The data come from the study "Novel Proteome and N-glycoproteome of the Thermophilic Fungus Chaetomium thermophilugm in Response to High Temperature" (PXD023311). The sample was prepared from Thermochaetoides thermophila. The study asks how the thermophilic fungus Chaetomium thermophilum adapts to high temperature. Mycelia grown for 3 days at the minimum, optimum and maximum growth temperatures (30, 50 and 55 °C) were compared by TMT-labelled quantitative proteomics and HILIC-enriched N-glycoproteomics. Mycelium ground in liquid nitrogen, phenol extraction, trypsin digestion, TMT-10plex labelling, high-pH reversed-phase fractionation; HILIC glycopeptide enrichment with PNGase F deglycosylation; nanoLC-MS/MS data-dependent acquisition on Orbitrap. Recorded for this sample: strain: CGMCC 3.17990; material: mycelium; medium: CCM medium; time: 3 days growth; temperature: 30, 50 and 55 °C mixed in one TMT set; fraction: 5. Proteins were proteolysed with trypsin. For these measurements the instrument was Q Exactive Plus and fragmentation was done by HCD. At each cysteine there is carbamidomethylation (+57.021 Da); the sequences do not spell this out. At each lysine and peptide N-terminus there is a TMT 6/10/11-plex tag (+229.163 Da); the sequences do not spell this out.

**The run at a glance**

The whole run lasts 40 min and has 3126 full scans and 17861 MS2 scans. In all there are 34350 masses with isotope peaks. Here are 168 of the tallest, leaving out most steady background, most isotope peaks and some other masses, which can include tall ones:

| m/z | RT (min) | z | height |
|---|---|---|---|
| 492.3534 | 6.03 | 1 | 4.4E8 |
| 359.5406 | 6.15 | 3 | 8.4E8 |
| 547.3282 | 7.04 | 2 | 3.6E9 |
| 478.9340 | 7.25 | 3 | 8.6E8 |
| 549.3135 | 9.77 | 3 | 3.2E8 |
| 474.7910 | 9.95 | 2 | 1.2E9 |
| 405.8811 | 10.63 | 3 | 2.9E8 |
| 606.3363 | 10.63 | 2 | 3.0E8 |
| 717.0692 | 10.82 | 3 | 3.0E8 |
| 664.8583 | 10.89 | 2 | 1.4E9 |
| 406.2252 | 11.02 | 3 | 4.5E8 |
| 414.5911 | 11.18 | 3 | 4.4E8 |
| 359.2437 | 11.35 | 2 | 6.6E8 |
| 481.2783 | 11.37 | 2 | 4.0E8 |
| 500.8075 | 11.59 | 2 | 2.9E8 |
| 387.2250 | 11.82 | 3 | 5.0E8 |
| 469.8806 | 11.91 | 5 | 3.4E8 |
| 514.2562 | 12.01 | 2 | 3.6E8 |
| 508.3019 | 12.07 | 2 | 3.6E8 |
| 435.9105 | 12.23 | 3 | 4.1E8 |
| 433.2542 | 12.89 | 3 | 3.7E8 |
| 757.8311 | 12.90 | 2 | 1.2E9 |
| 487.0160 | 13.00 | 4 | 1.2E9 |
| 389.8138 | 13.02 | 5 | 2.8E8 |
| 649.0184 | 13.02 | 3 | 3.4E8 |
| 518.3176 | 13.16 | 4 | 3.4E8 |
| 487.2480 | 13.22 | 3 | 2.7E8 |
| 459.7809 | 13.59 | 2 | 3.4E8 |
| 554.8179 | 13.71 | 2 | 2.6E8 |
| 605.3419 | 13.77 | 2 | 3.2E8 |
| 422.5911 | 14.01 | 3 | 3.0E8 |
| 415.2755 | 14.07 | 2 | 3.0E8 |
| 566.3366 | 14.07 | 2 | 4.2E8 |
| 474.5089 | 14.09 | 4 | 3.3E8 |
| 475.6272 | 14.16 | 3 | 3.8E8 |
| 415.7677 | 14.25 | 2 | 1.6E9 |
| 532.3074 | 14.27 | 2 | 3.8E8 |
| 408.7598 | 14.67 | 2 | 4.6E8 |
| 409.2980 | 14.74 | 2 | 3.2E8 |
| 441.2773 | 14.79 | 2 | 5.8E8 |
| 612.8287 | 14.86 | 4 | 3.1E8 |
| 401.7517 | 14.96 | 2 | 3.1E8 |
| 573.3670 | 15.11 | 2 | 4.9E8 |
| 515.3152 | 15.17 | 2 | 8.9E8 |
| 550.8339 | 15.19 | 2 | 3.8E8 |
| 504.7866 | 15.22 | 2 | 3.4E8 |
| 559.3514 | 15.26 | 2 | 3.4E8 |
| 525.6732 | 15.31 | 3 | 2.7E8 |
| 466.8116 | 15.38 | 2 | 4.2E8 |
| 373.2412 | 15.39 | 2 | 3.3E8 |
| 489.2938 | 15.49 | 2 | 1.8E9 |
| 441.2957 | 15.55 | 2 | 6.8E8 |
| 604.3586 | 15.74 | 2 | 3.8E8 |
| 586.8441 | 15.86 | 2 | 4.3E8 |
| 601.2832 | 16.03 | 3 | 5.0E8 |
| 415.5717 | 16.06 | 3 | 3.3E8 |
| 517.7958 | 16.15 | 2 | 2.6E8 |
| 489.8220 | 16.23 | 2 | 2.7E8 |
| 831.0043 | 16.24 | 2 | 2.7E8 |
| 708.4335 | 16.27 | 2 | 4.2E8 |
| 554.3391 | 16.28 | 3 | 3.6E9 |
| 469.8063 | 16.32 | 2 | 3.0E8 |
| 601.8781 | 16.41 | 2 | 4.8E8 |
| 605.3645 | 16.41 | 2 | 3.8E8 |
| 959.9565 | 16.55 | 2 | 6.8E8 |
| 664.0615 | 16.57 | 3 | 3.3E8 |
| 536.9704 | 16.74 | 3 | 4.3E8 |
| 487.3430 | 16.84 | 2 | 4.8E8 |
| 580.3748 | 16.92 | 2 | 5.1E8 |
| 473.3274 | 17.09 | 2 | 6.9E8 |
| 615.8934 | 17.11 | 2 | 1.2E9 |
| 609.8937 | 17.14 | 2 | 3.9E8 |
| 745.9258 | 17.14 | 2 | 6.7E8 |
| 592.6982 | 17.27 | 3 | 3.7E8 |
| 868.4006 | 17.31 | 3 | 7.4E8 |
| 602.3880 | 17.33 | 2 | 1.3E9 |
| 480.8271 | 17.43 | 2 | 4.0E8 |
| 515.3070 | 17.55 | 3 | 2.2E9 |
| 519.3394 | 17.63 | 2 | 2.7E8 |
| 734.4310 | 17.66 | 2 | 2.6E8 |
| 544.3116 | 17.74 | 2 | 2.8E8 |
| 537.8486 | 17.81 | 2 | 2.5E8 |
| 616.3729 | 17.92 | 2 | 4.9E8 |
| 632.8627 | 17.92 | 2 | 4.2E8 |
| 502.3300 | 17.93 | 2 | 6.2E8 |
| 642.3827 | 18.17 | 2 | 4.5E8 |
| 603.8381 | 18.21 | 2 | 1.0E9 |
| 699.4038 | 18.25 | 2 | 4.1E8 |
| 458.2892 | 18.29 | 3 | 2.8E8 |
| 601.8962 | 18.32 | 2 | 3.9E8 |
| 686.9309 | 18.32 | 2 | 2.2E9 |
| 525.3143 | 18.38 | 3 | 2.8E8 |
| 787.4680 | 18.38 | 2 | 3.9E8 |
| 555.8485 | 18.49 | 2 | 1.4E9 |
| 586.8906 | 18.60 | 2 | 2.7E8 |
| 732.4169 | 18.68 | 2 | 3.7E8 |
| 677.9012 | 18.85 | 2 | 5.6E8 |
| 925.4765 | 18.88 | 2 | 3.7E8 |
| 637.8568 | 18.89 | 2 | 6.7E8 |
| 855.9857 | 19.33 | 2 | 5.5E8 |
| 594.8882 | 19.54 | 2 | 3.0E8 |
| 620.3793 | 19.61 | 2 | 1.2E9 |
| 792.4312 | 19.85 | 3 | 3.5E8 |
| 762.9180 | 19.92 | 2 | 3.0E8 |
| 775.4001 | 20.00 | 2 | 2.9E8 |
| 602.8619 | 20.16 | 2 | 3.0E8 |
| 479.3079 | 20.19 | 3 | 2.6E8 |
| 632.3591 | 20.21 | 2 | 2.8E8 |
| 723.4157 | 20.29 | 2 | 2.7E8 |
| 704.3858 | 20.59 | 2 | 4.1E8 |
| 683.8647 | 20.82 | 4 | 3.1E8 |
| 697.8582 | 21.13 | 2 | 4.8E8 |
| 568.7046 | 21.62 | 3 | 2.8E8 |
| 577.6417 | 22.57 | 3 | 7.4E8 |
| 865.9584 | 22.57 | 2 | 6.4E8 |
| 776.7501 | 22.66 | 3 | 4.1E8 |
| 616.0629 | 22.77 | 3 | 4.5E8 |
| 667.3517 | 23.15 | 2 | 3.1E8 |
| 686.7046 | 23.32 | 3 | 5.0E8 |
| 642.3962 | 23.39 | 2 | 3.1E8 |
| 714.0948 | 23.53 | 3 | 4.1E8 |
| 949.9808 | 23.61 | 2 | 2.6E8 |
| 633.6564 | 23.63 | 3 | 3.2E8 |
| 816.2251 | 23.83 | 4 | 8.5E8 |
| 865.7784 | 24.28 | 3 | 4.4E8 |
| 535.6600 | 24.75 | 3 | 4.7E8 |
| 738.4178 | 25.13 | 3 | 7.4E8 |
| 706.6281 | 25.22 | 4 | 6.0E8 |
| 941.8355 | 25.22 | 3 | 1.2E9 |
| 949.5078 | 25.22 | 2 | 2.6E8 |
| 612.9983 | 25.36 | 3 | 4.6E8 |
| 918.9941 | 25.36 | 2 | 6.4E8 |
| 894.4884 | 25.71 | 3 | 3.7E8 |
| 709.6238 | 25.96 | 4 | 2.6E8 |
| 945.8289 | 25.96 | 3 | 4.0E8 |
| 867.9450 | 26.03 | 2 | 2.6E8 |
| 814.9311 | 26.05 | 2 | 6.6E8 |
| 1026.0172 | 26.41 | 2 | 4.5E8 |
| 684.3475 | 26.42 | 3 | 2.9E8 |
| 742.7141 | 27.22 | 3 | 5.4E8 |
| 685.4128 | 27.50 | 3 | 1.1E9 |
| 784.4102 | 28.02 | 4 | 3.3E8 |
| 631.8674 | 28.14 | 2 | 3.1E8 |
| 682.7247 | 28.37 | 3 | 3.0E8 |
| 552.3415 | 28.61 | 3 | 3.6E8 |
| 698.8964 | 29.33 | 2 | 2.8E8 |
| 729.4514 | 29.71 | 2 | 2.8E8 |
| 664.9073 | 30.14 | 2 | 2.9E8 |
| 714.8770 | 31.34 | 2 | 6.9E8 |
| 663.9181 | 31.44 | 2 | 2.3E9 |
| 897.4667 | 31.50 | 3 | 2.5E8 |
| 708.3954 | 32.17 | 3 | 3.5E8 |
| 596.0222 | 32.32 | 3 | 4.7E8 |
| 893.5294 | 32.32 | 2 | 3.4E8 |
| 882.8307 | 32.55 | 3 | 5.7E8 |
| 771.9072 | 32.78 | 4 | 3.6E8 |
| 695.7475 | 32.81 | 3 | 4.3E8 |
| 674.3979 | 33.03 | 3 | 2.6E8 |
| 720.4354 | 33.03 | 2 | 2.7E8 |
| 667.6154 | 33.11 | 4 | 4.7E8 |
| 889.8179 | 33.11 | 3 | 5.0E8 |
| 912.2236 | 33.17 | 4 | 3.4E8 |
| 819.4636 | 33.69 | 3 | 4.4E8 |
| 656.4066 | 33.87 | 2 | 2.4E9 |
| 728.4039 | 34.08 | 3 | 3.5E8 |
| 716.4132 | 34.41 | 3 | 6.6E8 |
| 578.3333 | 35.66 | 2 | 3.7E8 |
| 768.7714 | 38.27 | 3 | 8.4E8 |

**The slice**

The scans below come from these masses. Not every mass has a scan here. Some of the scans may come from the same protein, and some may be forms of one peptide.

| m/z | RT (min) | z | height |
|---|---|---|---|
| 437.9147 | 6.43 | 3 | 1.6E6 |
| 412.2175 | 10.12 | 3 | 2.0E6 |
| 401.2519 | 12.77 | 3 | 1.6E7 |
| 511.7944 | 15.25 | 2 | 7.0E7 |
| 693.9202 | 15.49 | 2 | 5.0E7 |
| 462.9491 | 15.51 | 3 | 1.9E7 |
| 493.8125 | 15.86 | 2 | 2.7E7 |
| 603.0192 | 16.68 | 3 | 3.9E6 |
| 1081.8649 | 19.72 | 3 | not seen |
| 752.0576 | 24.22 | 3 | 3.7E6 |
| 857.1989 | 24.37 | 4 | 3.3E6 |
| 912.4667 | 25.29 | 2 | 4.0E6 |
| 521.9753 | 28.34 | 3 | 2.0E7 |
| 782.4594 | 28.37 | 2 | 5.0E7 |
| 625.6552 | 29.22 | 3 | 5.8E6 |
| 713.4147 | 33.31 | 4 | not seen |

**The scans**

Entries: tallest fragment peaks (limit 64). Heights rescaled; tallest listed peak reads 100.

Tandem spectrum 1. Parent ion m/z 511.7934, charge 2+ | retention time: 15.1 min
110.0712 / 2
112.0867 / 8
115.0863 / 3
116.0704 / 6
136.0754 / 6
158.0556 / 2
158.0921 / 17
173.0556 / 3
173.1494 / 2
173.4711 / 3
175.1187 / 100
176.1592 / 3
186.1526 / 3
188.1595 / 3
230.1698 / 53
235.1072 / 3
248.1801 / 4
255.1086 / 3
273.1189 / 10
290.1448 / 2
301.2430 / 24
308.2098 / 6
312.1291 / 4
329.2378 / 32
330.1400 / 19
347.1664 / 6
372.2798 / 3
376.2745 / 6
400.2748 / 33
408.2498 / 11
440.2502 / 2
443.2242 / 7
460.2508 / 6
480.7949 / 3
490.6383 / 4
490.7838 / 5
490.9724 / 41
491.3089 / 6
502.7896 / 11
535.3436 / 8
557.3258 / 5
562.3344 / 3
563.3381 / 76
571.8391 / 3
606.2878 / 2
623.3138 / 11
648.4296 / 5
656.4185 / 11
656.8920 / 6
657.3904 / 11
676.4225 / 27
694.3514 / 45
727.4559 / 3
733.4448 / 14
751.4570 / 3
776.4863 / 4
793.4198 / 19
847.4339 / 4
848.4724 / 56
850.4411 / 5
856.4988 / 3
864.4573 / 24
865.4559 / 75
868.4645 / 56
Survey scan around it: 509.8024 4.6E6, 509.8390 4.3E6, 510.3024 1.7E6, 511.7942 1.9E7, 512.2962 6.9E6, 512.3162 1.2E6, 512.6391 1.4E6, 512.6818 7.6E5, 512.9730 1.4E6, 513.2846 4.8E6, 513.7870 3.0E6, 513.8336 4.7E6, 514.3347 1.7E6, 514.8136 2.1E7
Sequence: VAYIGDR
Match confidence: 0.99
Also possible: n/a
From: Probable quinone oxidoreductase (CTHT_0037650, G0S805, Chaetomium thermophilum)
What each peak is: imm(R-17) at 112.0867, imm(Y) at 136.0754, y1-17 at 158.0921, int(GD) at 173.0556, y1 at 175.1187, whole tag at 230.1698, int(AY) at 235.1072, y2-17 at 273.1189, y2 at 290.1448, a1 at 301.2430, b1 at 329.2378, y3-17 at 330.1400, y3 at 347.1664, a2 at 372.2798, b2 at 400.2748, y4-17 at 443.2242, y4 at 460.2508, precursor-18^2 at 502.7896, a3 at 535.3436, b3 at 563.3381, y5-17 at 606.2878, y5 at 623.3138, a4 at 648.4296, b4 at 676.4225, y6 at 694.3514, b5 at 733.4448, b6 at 848.4724

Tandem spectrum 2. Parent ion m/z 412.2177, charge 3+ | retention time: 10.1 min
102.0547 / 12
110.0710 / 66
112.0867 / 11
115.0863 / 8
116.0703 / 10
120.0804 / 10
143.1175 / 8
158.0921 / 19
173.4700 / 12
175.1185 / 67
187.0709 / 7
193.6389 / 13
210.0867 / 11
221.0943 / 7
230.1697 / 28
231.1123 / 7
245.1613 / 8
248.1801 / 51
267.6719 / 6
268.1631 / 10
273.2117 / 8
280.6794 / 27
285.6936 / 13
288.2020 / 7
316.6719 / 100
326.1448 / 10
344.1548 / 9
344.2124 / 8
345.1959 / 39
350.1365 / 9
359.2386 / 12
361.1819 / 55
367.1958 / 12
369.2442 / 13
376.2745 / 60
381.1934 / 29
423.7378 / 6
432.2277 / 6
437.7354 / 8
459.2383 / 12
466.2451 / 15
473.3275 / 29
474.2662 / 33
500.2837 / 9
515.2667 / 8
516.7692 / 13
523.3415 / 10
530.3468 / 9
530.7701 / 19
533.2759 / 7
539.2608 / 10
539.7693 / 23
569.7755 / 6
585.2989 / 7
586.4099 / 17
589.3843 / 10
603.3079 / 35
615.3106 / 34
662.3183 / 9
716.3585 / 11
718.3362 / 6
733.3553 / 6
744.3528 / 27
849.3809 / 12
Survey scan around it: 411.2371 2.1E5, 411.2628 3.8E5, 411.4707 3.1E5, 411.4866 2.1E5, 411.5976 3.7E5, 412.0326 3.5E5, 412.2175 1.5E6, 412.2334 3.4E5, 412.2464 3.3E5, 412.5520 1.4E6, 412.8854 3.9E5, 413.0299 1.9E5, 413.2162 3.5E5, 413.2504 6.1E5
Sequence: RMDEIGER
Match confidence: 0.99
Also possible: n/a
From: Mitochondrial GTPase 2-like protein (CTHT_0030040, G0S8I8, Chaetomium thermophilum)
What each peak is: imm(E) at 102.0547, imm(R-17) at 112.0867, y1-17 at 158.0921, y1 at 175.1185, int(GE) at 187.0709, b1^2 at 193.6389, whole tag at 230.1697, b3^2 at 316.6719, y3-17 at 344.1548, y3 at 361.1819, b4^2 at 381.1934, b5^2 at 437.7354, b6^2 at 466.2451, y4 at 474.2662, b2-17 at 500.2837, b7^2 at 530.7701, y5-18 at 585.2989, y5 at 603.3079, b3-17 at 615.3106, y6 at 718.3362, b4-17 at 744.3528, y7 at 849.3809

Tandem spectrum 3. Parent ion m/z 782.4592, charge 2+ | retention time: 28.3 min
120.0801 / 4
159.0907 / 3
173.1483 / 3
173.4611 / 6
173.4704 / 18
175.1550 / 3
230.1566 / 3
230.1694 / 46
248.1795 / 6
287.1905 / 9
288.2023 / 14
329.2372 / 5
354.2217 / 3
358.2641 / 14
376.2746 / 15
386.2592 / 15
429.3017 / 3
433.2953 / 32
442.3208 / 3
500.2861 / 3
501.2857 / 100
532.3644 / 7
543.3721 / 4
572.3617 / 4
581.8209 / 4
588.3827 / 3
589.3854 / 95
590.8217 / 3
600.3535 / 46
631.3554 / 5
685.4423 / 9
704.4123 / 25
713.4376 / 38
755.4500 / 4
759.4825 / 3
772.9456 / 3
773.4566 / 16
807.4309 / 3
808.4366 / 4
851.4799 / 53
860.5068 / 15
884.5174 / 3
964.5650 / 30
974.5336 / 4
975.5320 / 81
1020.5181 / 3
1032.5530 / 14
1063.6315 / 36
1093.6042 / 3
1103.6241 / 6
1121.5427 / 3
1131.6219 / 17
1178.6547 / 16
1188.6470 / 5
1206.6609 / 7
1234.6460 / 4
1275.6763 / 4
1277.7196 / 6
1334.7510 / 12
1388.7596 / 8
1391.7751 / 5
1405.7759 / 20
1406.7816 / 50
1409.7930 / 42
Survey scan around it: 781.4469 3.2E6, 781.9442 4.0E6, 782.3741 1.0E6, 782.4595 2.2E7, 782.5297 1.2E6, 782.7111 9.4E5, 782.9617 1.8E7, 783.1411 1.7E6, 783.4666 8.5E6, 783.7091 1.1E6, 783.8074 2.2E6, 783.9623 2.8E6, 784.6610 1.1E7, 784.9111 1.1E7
Sequence: GVDVIFDGVGK
Match confidence: 0.99
Also possible: n/a
From: Probable quinone oxidoreductase (CTHT_0037650, G0S805, Chaetomium thermophilum)
What each peak is: imm(F) at 120.0801, whole tag at 230.1694, b1 at 287.1905, a2 at 358.2641, y1 at 376.2746, b2 at 386.2592, y2 at 433.2953, b3 at 501.2857, y3 at 532.3644, y4-17 at 572.3617, y4 at 589.3854, b4 at 600.3535, a5 at 685.4423, y5 at 704.4123, b5 at 713.4376, precursor-18^2 at 773.4566, y6 at 851.4799, b6 at 860.5068, y7 at 964.5650, b7 at 975.5320, b8 at 1032.5530, y8 at 1063.6315, a9 at 1103.6241, b9 at 1131.6219, y9 at 1178.6547, b10 at 1188.6470, y10 at 1277.7196

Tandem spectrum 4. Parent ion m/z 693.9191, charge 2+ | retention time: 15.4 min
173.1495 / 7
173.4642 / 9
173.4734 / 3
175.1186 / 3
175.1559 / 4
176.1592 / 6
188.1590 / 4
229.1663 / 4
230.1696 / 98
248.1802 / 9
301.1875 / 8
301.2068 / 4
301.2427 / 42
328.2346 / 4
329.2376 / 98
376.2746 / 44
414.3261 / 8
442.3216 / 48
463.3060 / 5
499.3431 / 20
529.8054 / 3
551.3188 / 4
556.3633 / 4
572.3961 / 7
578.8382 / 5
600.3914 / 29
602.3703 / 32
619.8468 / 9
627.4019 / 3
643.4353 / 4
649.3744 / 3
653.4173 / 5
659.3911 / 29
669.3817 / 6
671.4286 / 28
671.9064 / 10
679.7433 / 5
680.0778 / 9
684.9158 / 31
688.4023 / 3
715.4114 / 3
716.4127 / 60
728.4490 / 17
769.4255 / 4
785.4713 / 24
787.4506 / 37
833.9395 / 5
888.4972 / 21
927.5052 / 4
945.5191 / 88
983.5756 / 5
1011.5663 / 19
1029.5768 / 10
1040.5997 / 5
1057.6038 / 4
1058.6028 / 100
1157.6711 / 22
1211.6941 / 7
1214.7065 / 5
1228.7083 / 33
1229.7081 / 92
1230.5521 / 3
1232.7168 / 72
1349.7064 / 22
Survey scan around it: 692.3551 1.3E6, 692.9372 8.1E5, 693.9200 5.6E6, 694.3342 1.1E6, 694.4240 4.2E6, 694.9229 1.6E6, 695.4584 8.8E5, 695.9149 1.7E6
Sequence: VIGTAGGPEK
Match confidence: 0.99
Also possible: n/a
From: Probable quinone oxidoreductase (CTHT_0037650, G0S805, Chaetomium thermophilum)
What each peak is: whole tag at 230.1696, a1 at 301.2427, b1 at 329.2376, y1 at 376.2746, a2 at 414.3261, b2 at 442.3216, b3 at 499.3431, y9^2 at 529.8054, a4 at 572.3961, b4 at 600.3914, y3 at 602.3703, a5 at 643.4353, b5-18 at 653.4173, y4 at 659.3911, b5 at 671.4286, precursor-18^2 at 684.9158, y5 at 716.4127, b6 at 728.4490, b7 at 785.4713, y6 at 787.4506, y7 at 888.4972, y8-18 at 927.5052, y8 at 945.5191, a9 at 983.5756, b9 at 1011.5663, y9-18 at 1040.5997, y9 at 1058.6028

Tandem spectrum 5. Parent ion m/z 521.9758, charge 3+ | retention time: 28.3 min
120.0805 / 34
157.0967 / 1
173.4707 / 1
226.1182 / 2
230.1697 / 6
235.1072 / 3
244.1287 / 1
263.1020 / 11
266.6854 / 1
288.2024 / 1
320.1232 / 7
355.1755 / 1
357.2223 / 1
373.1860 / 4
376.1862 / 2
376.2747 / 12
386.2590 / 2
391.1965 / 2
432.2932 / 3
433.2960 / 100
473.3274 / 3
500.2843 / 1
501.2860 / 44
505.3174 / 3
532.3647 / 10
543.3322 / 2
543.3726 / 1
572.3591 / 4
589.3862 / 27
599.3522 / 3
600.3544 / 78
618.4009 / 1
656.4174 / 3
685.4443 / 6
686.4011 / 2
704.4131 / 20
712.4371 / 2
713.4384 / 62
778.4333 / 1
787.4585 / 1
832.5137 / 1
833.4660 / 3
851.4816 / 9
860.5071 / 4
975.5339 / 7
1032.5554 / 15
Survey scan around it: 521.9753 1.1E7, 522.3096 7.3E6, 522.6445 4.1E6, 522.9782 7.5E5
The same neutral mass as scan 3, in a different charge state and at about the same time. Recurring here: scan 3's b7, b8, y1, y2, y3, y4, y5 and y6.
Sequence: GVDVIFDGVGK
Match confidence: 0.99
Also possible: n/a
From: Probable quinone oxidoreductase (CTHT_0037650, G0S805, Chaetomium thermophilum)
What each peak is: imm(F) at 120.0805, int(GV) at 157.0967, whole tag at 230.1697, int(FD-28) at 235.1072, int(FD) at 263.1020, y3^2 at 266.6854, int(FDG) at 320.1232, int(IFD) at 376.1862, y1 at 376.2747, b2 at 386.2590, y2 at 433.2960, b3 at 501.2860, y3 at 532.3647, y4-17 at 572.3591, y4 at 589.3862, b4 at 600.3544, a5 at 685.4443, y5-18 at 686.4011, y5 at 704.4131, b5 at 713.4384, a6 at 832.5137, y6-18 at 833.4660, y6 at 851.4816, b6 at 860.5071, b7 at 975.5339, b8 at 1032.5554

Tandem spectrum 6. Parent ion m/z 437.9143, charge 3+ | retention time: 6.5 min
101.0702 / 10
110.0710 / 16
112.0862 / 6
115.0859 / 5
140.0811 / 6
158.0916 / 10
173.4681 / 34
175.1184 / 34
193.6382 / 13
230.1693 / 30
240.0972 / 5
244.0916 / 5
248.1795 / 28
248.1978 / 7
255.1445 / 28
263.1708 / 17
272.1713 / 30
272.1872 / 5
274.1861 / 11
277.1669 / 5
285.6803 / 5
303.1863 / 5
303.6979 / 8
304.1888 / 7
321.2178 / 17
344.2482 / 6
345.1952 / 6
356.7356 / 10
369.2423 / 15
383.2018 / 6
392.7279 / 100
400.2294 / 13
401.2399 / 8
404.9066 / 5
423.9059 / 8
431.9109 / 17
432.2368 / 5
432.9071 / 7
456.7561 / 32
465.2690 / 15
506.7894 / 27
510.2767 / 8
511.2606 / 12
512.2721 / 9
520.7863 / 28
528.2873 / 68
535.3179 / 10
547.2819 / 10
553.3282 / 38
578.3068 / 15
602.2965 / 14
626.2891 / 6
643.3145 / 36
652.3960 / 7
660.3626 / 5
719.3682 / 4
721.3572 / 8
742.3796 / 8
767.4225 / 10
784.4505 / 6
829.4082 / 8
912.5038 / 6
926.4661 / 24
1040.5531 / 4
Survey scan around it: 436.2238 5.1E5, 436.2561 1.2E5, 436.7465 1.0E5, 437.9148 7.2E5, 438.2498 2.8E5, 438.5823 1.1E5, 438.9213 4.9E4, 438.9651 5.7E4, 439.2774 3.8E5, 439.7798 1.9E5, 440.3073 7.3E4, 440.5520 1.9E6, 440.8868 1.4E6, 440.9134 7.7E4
Sequence: RPSVDQQPR
Match confidence: 0.99
Also possible: n/a
From: Uncharacterized protein (CTHT_0043190, G0SAR2, Chaetomium thermophilum)
What each peak is: imm(Q) at 101.0702, imm(R-17) at 112.0862, y1-17 at 158.0916, y1 at 175.1184, b1^2 at 193.6382, whole tag at 230.1693, int(DQ) at 244.0916, y2-17 at 255.1445, y2 at 272.1713, b3-17^2 at 277.1669, b3^2 at 285.6803, y3-17 at 383.2018, b5^2 at 392.7279, y3 at 400.2294, precursor-18^3 at 431.9109, precursor-17^3 at 432.2368, b6^2 at 456.7561, y4-18 at 510.2767, y4-17 at 511.2606, b7-17^2 at 512.2721, b7^2 at 520.7863, y4 at 528.2873, b3-17 at 553.3282, y5-17 at 626.2891, y5 at 643.3145, b4-17 at 652.3960, y6 at 742.3796, b5-17 at 767.4225, b5 at 784.4505, y7 at 829.4082, b6 at 912.5038, y8 at 926.4661

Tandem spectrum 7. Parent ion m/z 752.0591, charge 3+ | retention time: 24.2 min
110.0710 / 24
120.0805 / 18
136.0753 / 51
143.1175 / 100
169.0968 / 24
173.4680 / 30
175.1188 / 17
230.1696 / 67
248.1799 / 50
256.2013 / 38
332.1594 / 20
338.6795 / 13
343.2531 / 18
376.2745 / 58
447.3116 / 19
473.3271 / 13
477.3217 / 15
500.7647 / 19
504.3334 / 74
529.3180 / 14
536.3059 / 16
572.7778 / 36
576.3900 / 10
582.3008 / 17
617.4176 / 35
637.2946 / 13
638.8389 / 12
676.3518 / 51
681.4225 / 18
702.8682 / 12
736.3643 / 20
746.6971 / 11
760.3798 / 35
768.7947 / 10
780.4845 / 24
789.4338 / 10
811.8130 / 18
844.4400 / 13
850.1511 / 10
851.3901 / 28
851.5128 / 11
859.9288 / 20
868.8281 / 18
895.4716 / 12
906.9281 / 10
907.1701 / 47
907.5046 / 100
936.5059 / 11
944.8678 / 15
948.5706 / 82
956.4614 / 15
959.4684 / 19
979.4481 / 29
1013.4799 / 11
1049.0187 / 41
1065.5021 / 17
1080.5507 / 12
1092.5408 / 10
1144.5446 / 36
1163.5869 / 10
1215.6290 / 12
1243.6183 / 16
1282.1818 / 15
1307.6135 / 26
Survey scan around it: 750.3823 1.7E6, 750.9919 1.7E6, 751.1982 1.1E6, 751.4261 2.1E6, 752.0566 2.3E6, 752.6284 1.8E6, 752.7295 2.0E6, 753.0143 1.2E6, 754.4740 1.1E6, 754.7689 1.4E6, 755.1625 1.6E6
Sequence: LVESMFPRPETSDCK
Match confidence: 0.90
Also possible: n/a
From: Mitochondrial GTPase 2-like protein (CTHT_0030040, G0S8I8, Chaetomium thermophilum)
What each peak is: imm(F) at 120.0805, whole tag at 230.1696, b1 at 343.2531, y1 at 376.2745, y2 at 536.3059, b5 at 789.4338, b13^2 at 859.9288, y13^2 at 906.9281, b6 at 936.5059, y14^2 at 956.4614, y7 at 1065.5021
Likely also present: LGEM(+15.99)PADQGYPAYLGAK, 3+, precursor 752.40. Ions: y2 at 447.3116, y3 at 504.3334, b3 at 529.3180, y4 at 617.4176, b4 at 676.3518, y5 at 780.4845, b6 at 844.4400, y6 at 851.5128, y7 at 948.5706, b7 at 959.4684, b9 at 1144.5446, b10 at 1307.6135

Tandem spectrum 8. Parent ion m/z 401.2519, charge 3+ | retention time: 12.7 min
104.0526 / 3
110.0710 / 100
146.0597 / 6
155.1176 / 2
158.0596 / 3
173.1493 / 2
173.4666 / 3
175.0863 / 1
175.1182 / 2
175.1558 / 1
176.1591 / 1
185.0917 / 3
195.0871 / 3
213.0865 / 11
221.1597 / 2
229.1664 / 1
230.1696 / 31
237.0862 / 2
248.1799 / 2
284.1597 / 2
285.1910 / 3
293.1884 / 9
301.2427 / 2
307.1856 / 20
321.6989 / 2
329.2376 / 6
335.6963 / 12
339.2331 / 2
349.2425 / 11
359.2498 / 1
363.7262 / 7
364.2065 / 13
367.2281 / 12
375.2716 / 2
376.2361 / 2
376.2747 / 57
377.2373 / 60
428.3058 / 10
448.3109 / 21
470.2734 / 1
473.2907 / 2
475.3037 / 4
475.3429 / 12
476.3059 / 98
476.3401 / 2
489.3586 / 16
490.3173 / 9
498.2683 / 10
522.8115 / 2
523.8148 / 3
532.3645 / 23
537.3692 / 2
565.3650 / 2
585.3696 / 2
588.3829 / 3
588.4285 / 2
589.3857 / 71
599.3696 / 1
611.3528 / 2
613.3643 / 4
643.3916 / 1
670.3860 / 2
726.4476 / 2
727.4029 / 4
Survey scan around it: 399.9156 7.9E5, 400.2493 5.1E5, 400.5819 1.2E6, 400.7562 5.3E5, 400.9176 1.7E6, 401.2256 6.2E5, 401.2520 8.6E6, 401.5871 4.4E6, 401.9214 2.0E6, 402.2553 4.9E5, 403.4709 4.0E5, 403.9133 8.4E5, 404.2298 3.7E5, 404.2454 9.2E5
Sequence: FVHGGVK
Match confidence: 0.99
Also possible: n/a
From: Mitochondrial GTPase 2-like protein (CTHT_0030040, G0S8I8, Chaetomium thermophilum)
What each peak is: imm(H) at 110.0710, int(HG) at 195.0871, whole tag at 230.1696, b3^2 at 307.1856, b4^2 at 335.6963, a1 at 349.2425, y1-17 at 359.2498, y5^2 at 363.7262, b5^2 at 364.2065, y1 at 376.2747, b1 at 377.2373, a2 at 448.3109, y2 at 475.3429, b2 at 476.3059, y3 at 532.3645, a3 at 585.3696, y4 at 589.3857, b3 at 613.3643, b4 at 670.3860, y5 at 726.4476, b5 at 727.4029

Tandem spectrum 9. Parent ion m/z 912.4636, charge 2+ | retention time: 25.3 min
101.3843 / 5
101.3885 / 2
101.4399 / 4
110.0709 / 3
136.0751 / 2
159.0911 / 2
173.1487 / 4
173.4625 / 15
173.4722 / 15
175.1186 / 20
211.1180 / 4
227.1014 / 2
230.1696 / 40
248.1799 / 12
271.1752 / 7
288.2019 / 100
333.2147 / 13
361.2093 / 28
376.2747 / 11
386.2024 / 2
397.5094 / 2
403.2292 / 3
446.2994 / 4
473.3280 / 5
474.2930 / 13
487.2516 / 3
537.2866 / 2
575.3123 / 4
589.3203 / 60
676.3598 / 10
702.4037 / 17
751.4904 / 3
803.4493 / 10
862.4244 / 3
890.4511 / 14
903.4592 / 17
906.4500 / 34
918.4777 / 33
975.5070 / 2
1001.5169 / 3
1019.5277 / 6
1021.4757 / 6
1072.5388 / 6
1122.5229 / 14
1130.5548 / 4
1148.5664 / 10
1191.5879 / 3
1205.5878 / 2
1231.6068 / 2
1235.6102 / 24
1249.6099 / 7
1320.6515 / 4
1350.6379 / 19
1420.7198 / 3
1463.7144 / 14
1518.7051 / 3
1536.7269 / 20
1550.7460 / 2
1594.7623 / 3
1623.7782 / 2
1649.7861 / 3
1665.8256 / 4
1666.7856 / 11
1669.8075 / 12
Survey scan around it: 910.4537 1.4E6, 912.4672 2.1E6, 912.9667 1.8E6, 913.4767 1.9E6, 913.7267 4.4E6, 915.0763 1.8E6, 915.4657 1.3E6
Sequence: MIDITDTETATDLR
Match confidence: 0.99
Also possible: n/a
From: mitogen-activated protein kinase (CTHT_0016570, G0S2A7, Chaetomium thermophilum)
What each peak is: y1 at 175.1186, whole tag at 230.1696, y2-17 at 271.1752, y2 at 288.2019, a1 at 333.2147, b1 at 361.2093, y3-17 at 386.2024, y3 at 403.2292, a2 at 446.2994, b2 at 474.2930, y4-17 at 487.2516, y5 at 575.3123, b3 at 589.3203, y6 at 676.3598, b4 at 702.4037, b5 at 803.4493, precursor-18^2 at 903.4592, y8 at 906.4500, b6 at 918.4777, b7-18 at 1001.5169, b7 at 1019.5277, y9 at 1021.4757, y10 at 1122.5229, b8-18 at 1130.5548, b8 at 1148.5664, b9-18 at 1231.6068, y11 at 1235.6102, b9 at 1249.6099, b10 at 1320.6515, y12 at 1350.6379, y13 at 1463.7144, b12-18 at 1518.7051, b12 at 1536.7269

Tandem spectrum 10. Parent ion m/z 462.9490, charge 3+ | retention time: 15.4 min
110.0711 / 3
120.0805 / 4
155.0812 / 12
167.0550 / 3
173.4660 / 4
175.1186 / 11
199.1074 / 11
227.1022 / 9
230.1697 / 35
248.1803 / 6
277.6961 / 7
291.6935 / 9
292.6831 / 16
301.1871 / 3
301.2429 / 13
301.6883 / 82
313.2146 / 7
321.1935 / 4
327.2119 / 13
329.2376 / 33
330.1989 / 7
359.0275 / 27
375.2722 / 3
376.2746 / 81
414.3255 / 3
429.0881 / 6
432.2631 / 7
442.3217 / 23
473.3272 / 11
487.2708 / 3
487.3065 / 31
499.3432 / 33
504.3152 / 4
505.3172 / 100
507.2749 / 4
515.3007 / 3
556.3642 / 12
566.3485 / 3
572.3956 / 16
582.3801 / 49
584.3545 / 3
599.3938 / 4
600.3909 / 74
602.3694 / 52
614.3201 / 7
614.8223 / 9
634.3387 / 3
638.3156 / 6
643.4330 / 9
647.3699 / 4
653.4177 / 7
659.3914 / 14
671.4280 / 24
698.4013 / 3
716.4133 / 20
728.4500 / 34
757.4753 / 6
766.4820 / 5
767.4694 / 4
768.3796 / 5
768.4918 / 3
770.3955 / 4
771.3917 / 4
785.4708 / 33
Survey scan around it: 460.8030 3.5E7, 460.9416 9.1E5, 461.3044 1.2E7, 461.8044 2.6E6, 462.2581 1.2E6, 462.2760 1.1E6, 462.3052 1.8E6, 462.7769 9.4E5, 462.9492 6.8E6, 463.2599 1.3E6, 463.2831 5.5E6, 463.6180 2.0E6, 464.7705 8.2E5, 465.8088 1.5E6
The same neutral mass as scan 4, in a different charge state and at about the same time. The peaks in common include scan 4's b4, b5, b6, b7, y1, y3, y4 and y5.
Sequence: VIGTAGGPEK
Match confidence: 0.99
Also possible: n/a
From: Probable quinone oxidoreductase (CTHT_0037650, G0S805, Chaetomium thermophilum)
What each peak is: int(GP) at 155.0812, int(PE-28) at 199.1074, int(PE) at 227.1022, whole tag at 230.1697, y3-18^2 at 292.6831, a1 at 301.2429, y3^2 at 301.6883, y4-18^2 at 321.1935, b1 at 329.2376, y4^2 at 330.1989, y1 at 376.2746, a2 at 414.3255, b2 at 442.3217, y2-18 at 487.3065, b3 at 499.3432, y2 at 505.3172, a4 at 572.3956, b4-18 at 582.3801, y3-18 at 584.3545, b4 at 600.3909, y3 at 602.3694, a5 at 643.4330, b5-18 at 653.4177, y4 at 659.3914, b5 at 671.4280, y5-18 at 698.4013, y5 at 716.4133, b6 at 728.4500, a7 at 757.4753, b7 at 785.4708

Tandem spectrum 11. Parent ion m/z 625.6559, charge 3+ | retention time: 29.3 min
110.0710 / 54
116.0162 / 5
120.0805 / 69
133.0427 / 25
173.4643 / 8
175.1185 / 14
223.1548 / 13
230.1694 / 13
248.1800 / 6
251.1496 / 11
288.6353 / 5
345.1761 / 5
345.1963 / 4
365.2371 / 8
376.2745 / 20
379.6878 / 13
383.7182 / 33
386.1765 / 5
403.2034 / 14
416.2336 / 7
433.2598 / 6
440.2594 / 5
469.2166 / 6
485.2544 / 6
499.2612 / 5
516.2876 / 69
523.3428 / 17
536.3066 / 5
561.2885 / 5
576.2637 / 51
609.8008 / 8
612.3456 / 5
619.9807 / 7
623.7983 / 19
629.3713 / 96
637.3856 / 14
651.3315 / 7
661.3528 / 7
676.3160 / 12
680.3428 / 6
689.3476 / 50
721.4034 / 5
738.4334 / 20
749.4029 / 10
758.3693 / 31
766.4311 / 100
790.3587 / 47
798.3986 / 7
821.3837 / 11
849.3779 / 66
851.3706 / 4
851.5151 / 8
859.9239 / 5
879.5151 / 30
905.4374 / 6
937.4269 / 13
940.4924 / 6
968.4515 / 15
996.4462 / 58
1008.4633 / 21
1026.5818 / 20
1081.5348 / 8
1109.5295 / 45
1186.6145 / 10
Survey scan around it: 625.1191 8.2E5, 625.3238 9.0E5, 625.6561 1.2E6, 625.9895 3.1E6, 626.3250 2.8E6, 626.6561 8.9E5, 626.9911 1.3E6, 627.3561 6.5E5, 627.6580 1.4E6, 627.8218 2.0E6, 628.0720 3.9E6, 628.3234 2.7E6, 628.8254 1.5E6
Sequence: DACLCFLHILNNR
Match confidence: 0.99
Also possible: n/a
From: Endocytosis protein 3 (CTHT_0038390, G0S8K3, Chaetomium thermophilum)
What each peak is: imm(H) at 110.0710, imm(F) at 120.0805, imm(C(cam)) at 133.0427, y1 at 175.1185, int(LH-28) at 223.1548, whole tag at 230.1694, int(LH) at 251.1496, b1 at 345.1963, y6^2 at 383.7182, y3-17 at 386.1765, y3 at 403.2034, b2 at 416.2336, y7^2 at 440.2594, y4-17 at 499.2612, y4 at 516.2876, b3 at 576.2637, y5-17 at 612.3456, precursor-17^3 at 619.9807, b8^2 at 623.7983, y5 at 629.3713, a4 at 661.3528, b9^2 at 680.3428, b4 at 689.3476, y6-17 at 749.4029, y6 at 766.4311, a5 at 821.3837, b5 at 849.3779, y7 at 879.5151, a6 at 968.4515, b6 at 996.4462, y8 at 1026.5818, a7 at 1081.5348, b7 at 1109.5295, y9 at 1186.6145

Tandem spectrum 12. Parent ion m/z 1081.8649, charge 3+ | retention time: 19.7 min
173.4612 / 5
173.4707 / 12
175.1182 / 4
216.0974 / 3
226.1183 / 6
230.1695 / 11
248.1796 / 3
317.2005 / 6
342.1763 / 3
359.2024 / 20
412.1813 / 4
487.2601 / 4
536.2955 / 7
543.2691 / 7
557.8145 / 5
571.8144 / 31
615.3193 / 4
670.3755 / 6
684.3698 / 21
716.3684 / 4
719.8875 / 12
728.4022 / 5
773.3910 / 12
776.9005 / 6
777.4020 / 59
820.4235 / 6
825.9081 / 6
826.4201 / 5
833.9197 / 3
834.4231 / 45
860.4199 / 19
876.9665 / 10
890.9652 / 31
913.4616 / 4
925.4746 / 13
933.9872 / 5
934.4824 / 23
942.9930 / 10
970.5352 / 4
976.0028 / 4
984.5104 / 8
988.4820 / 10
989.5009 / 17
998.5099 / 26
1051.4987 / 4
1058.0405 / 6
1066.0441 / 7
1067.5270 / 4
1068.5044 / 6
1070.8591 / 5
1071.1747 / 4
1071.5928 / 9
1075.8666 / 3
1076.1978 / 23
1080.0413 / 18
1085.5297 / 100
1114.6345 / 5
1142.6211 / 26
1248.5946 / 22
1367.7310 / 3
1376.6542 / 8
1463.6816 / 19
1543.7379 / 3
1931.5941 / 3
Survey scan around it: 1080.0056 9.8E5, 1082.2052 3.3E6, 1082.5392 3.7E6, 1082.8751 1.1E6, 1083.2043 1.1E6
Sequence: no confident match

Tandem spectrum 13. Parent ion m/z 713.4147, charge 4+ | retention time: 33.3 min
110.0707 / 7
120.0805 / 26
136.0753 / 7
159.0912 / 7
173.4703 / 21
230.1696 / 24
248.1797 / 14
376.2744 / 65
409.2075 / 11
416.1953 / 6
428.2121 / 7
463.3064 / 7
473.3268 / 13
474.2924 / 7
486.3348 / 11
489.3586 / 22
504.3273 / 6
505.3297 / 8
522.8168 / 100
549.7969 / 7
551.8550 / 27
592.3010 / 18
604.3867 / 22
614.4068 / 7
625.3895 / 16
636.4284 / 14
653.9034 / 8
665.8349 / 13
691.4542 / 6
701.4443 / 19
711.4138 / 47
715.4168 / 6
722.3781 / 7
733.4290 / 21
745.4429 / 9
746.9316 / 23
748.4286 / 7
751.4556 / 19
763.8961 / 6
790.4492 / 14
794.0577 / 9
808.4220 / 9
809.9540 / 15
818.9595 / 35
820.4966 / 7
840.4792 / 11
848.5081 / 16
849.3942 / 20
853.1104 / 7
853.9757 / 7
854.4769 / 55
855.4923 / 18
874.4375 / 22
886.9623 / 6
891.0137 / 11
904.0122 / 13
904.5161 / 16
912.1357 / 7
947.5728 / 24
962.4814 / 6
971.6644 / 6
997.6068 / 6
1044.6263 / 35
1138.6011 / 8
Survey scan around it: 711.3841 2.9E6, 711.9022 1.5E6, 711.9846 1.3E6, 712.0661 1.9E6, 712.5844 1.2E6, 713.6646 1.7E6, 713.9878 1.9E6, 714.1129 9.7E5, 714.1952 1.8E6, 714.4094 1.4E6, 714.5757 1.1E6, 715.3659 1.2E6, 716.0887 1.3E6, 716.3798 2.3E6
Sequence: KGTLIMFGN(+0.98)ASGAVPPVDLFK
Match confidence: 0.98
Also possible: n/a
From: Probable quinone oxidoreductase (CTHT_0037650, G0S805, Chaetomium thermophilum)
What each peak is: imm(F) at 120.0805, whole tag at 230.1696, y1 at 376.2744, int(PPVD) at 409.2075, y6^2 at 474.2924, b5^2 at 486.3348, y2-18 at 505.3297, y7^2 at 522.8168, b6^2 at 551.8550, b7^2 at 625.3895, y3 at 636.4284, b8^2 at 653.9034, b9^2 at 711.4138, y12^2 at 715.4168, b10^2 at 746.9316, y4 at 751.4556, b11^2 at 790.4492, b12-18^2 at 809.9540, b12^2 at 818.9595, b13^2 at 854.4769, b14^2 at 904.0122, b14^2 iso1 at 904.5161, y6 at 947.5728, b5 at 971.6644, y7 at 1044.6263

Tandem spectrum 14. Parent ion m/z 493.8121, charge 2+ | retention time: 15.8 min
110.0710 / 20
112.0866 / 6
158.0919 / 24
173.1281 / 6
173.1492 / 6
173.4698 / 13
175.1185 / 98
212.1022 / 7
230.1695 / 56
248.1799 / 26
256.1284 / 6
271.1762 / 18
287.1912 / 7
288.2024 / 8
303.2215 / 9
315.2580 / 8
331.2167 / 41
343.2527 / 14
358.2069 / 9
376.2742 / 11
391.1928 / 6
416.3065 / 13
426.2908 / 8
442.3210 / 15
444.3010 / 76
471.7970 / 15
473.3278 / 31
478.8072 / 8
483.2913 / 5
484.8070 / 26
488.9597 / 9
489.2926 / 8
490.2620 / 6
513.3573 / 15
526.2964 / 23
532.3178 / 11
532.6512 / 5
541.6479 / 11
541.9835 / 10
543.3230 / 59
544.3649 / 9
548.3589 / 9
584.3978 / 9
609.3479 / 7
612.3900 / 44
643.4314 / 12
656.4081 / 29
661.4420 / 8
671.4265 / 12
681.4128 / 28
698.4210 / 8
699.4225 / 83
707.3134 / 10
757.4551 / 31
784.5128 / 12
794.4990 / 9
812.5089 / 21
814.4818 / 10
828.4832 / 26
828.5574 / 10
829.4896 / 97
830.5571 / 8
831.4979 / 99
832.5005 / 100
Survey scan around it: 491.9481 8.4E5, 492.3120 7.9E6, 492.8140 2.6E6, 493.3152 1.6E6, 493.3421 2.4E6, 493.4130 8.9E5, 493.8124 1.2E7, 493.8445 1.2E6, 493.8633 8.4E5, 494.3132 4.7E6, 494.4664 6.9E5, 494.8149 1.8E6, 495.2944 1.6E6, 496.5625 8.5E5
Sequence: TIPASLR
Match confidence: 0.95
Also possible: n/a
From: Endocytosis protein 3 (CTHT_0038390, G0S8K3, Chaetomium thermophilum)
What each peak is: imm(R-17) at 112.0866, y1-17 at 158.0919, y1 at 175.1185, whole tag at 230.1695, int(PAS) at 256.1284, y2-17 at 271.1762, y2 at 288.2024, a1 at 303.2215, b1 at 331.2167, y3-17 at 358.2069, a2 at 416.3065, b2-18 at 426.2908, b2 at 444.3010, precursor-18^2 at 484.8070, a3 at 513.3573, y5-17 at 526.2964, y5 at 543.3230, a4 at 584.3978, b4 at 612.3900, y6 at 656.4081, a5 at 671.4265, b5-18 at 681.4128, b5 at 699.4225, a6 at 784.5128, b6-18 at 794.4990, b6 at 812.5089

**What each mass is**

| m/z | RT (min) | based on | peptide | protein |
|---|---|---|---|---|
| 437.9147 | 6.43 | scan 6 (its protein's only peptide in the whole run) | RPSVDQQPR | Uncharacterized protein (G0SAR2) (rests on one peptide) |
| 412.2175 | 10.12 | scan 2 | RMDEIGER | Mitochondrial GTPase 2-like protein (G0S8I8) |
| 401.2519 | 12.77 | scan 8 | FVHGGVK | Mitochondrial GTPase 2-like protein (G0S8I8) |
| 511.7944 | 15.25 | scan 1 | VAYIGDR | Probable quinone oxidoreductase (G0S805) |
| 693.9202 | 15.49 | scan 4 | VIGTAGGPEK | Probable quinone oxidoreductase (G0S805) |
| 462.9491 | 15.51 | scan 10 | VIGTAGGPEK | Probable quinone oxidoreductase (G0S805) |
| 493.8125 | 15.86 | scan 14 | TIPASLR | Endocytosis protein 3 (G0S8K3) |
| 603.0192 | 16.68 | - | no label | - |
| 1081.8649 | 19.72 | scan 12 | no label | - |
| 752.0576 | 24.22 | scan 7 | LVESMFPRPETSDCK | Mitochondrial GTPase 2-like protein (G0S8I8) |
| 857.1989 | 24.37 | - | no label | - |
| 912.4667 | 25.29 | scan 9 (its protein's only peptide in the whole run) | MIDITDTETATDLR | mitogen-activated protein kinase (G0S2A7) (rests on one peptide) |
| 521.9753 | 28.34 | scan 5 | GVDVIFDGVGK | Probable quinone oxidoreductase (G0S805) |
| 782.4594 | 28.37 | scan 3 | GVDVIFDGVGK | Probable quinone oxidoreductase (G0S805) |
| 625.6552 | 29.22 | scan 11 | DACLCFLHILNNR | Endocytosis protein 3 (G0S8K3) |
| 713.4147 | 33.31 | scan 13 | KGTLIMFGN(+0.98)ASGAVPPVDLFK | Probable quinone oxidoreductase (G0S805) |

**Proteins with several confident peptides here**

- Scans 1, 3, 4, 5, 10 and 13: 4 peptides of Probable quinone oxidoreductase (CTHT_0037650, G0S805, Chaetomium thermophilum). These scans cover residues 95-101, 184-193, 225-235 and 248-268 of its 340 residues.
- Scans 2, 7 and 8: 3 peptides of Mitochondrial GTPase 2-like protein (CTHT_0030040, G0S8I8, Chaetomium thermophilum). These scans cover residues 986-1000, 1214-1220 and 1281-1288 of its 1423 residues.
- Scans 11 and 14: 2 peptides of Endocytosis protein 3 (CTHT_0038390, G0S8K3, Chaetomium thermophilum). These scans cover residues 194-206 and 215-221 of its 400 residues.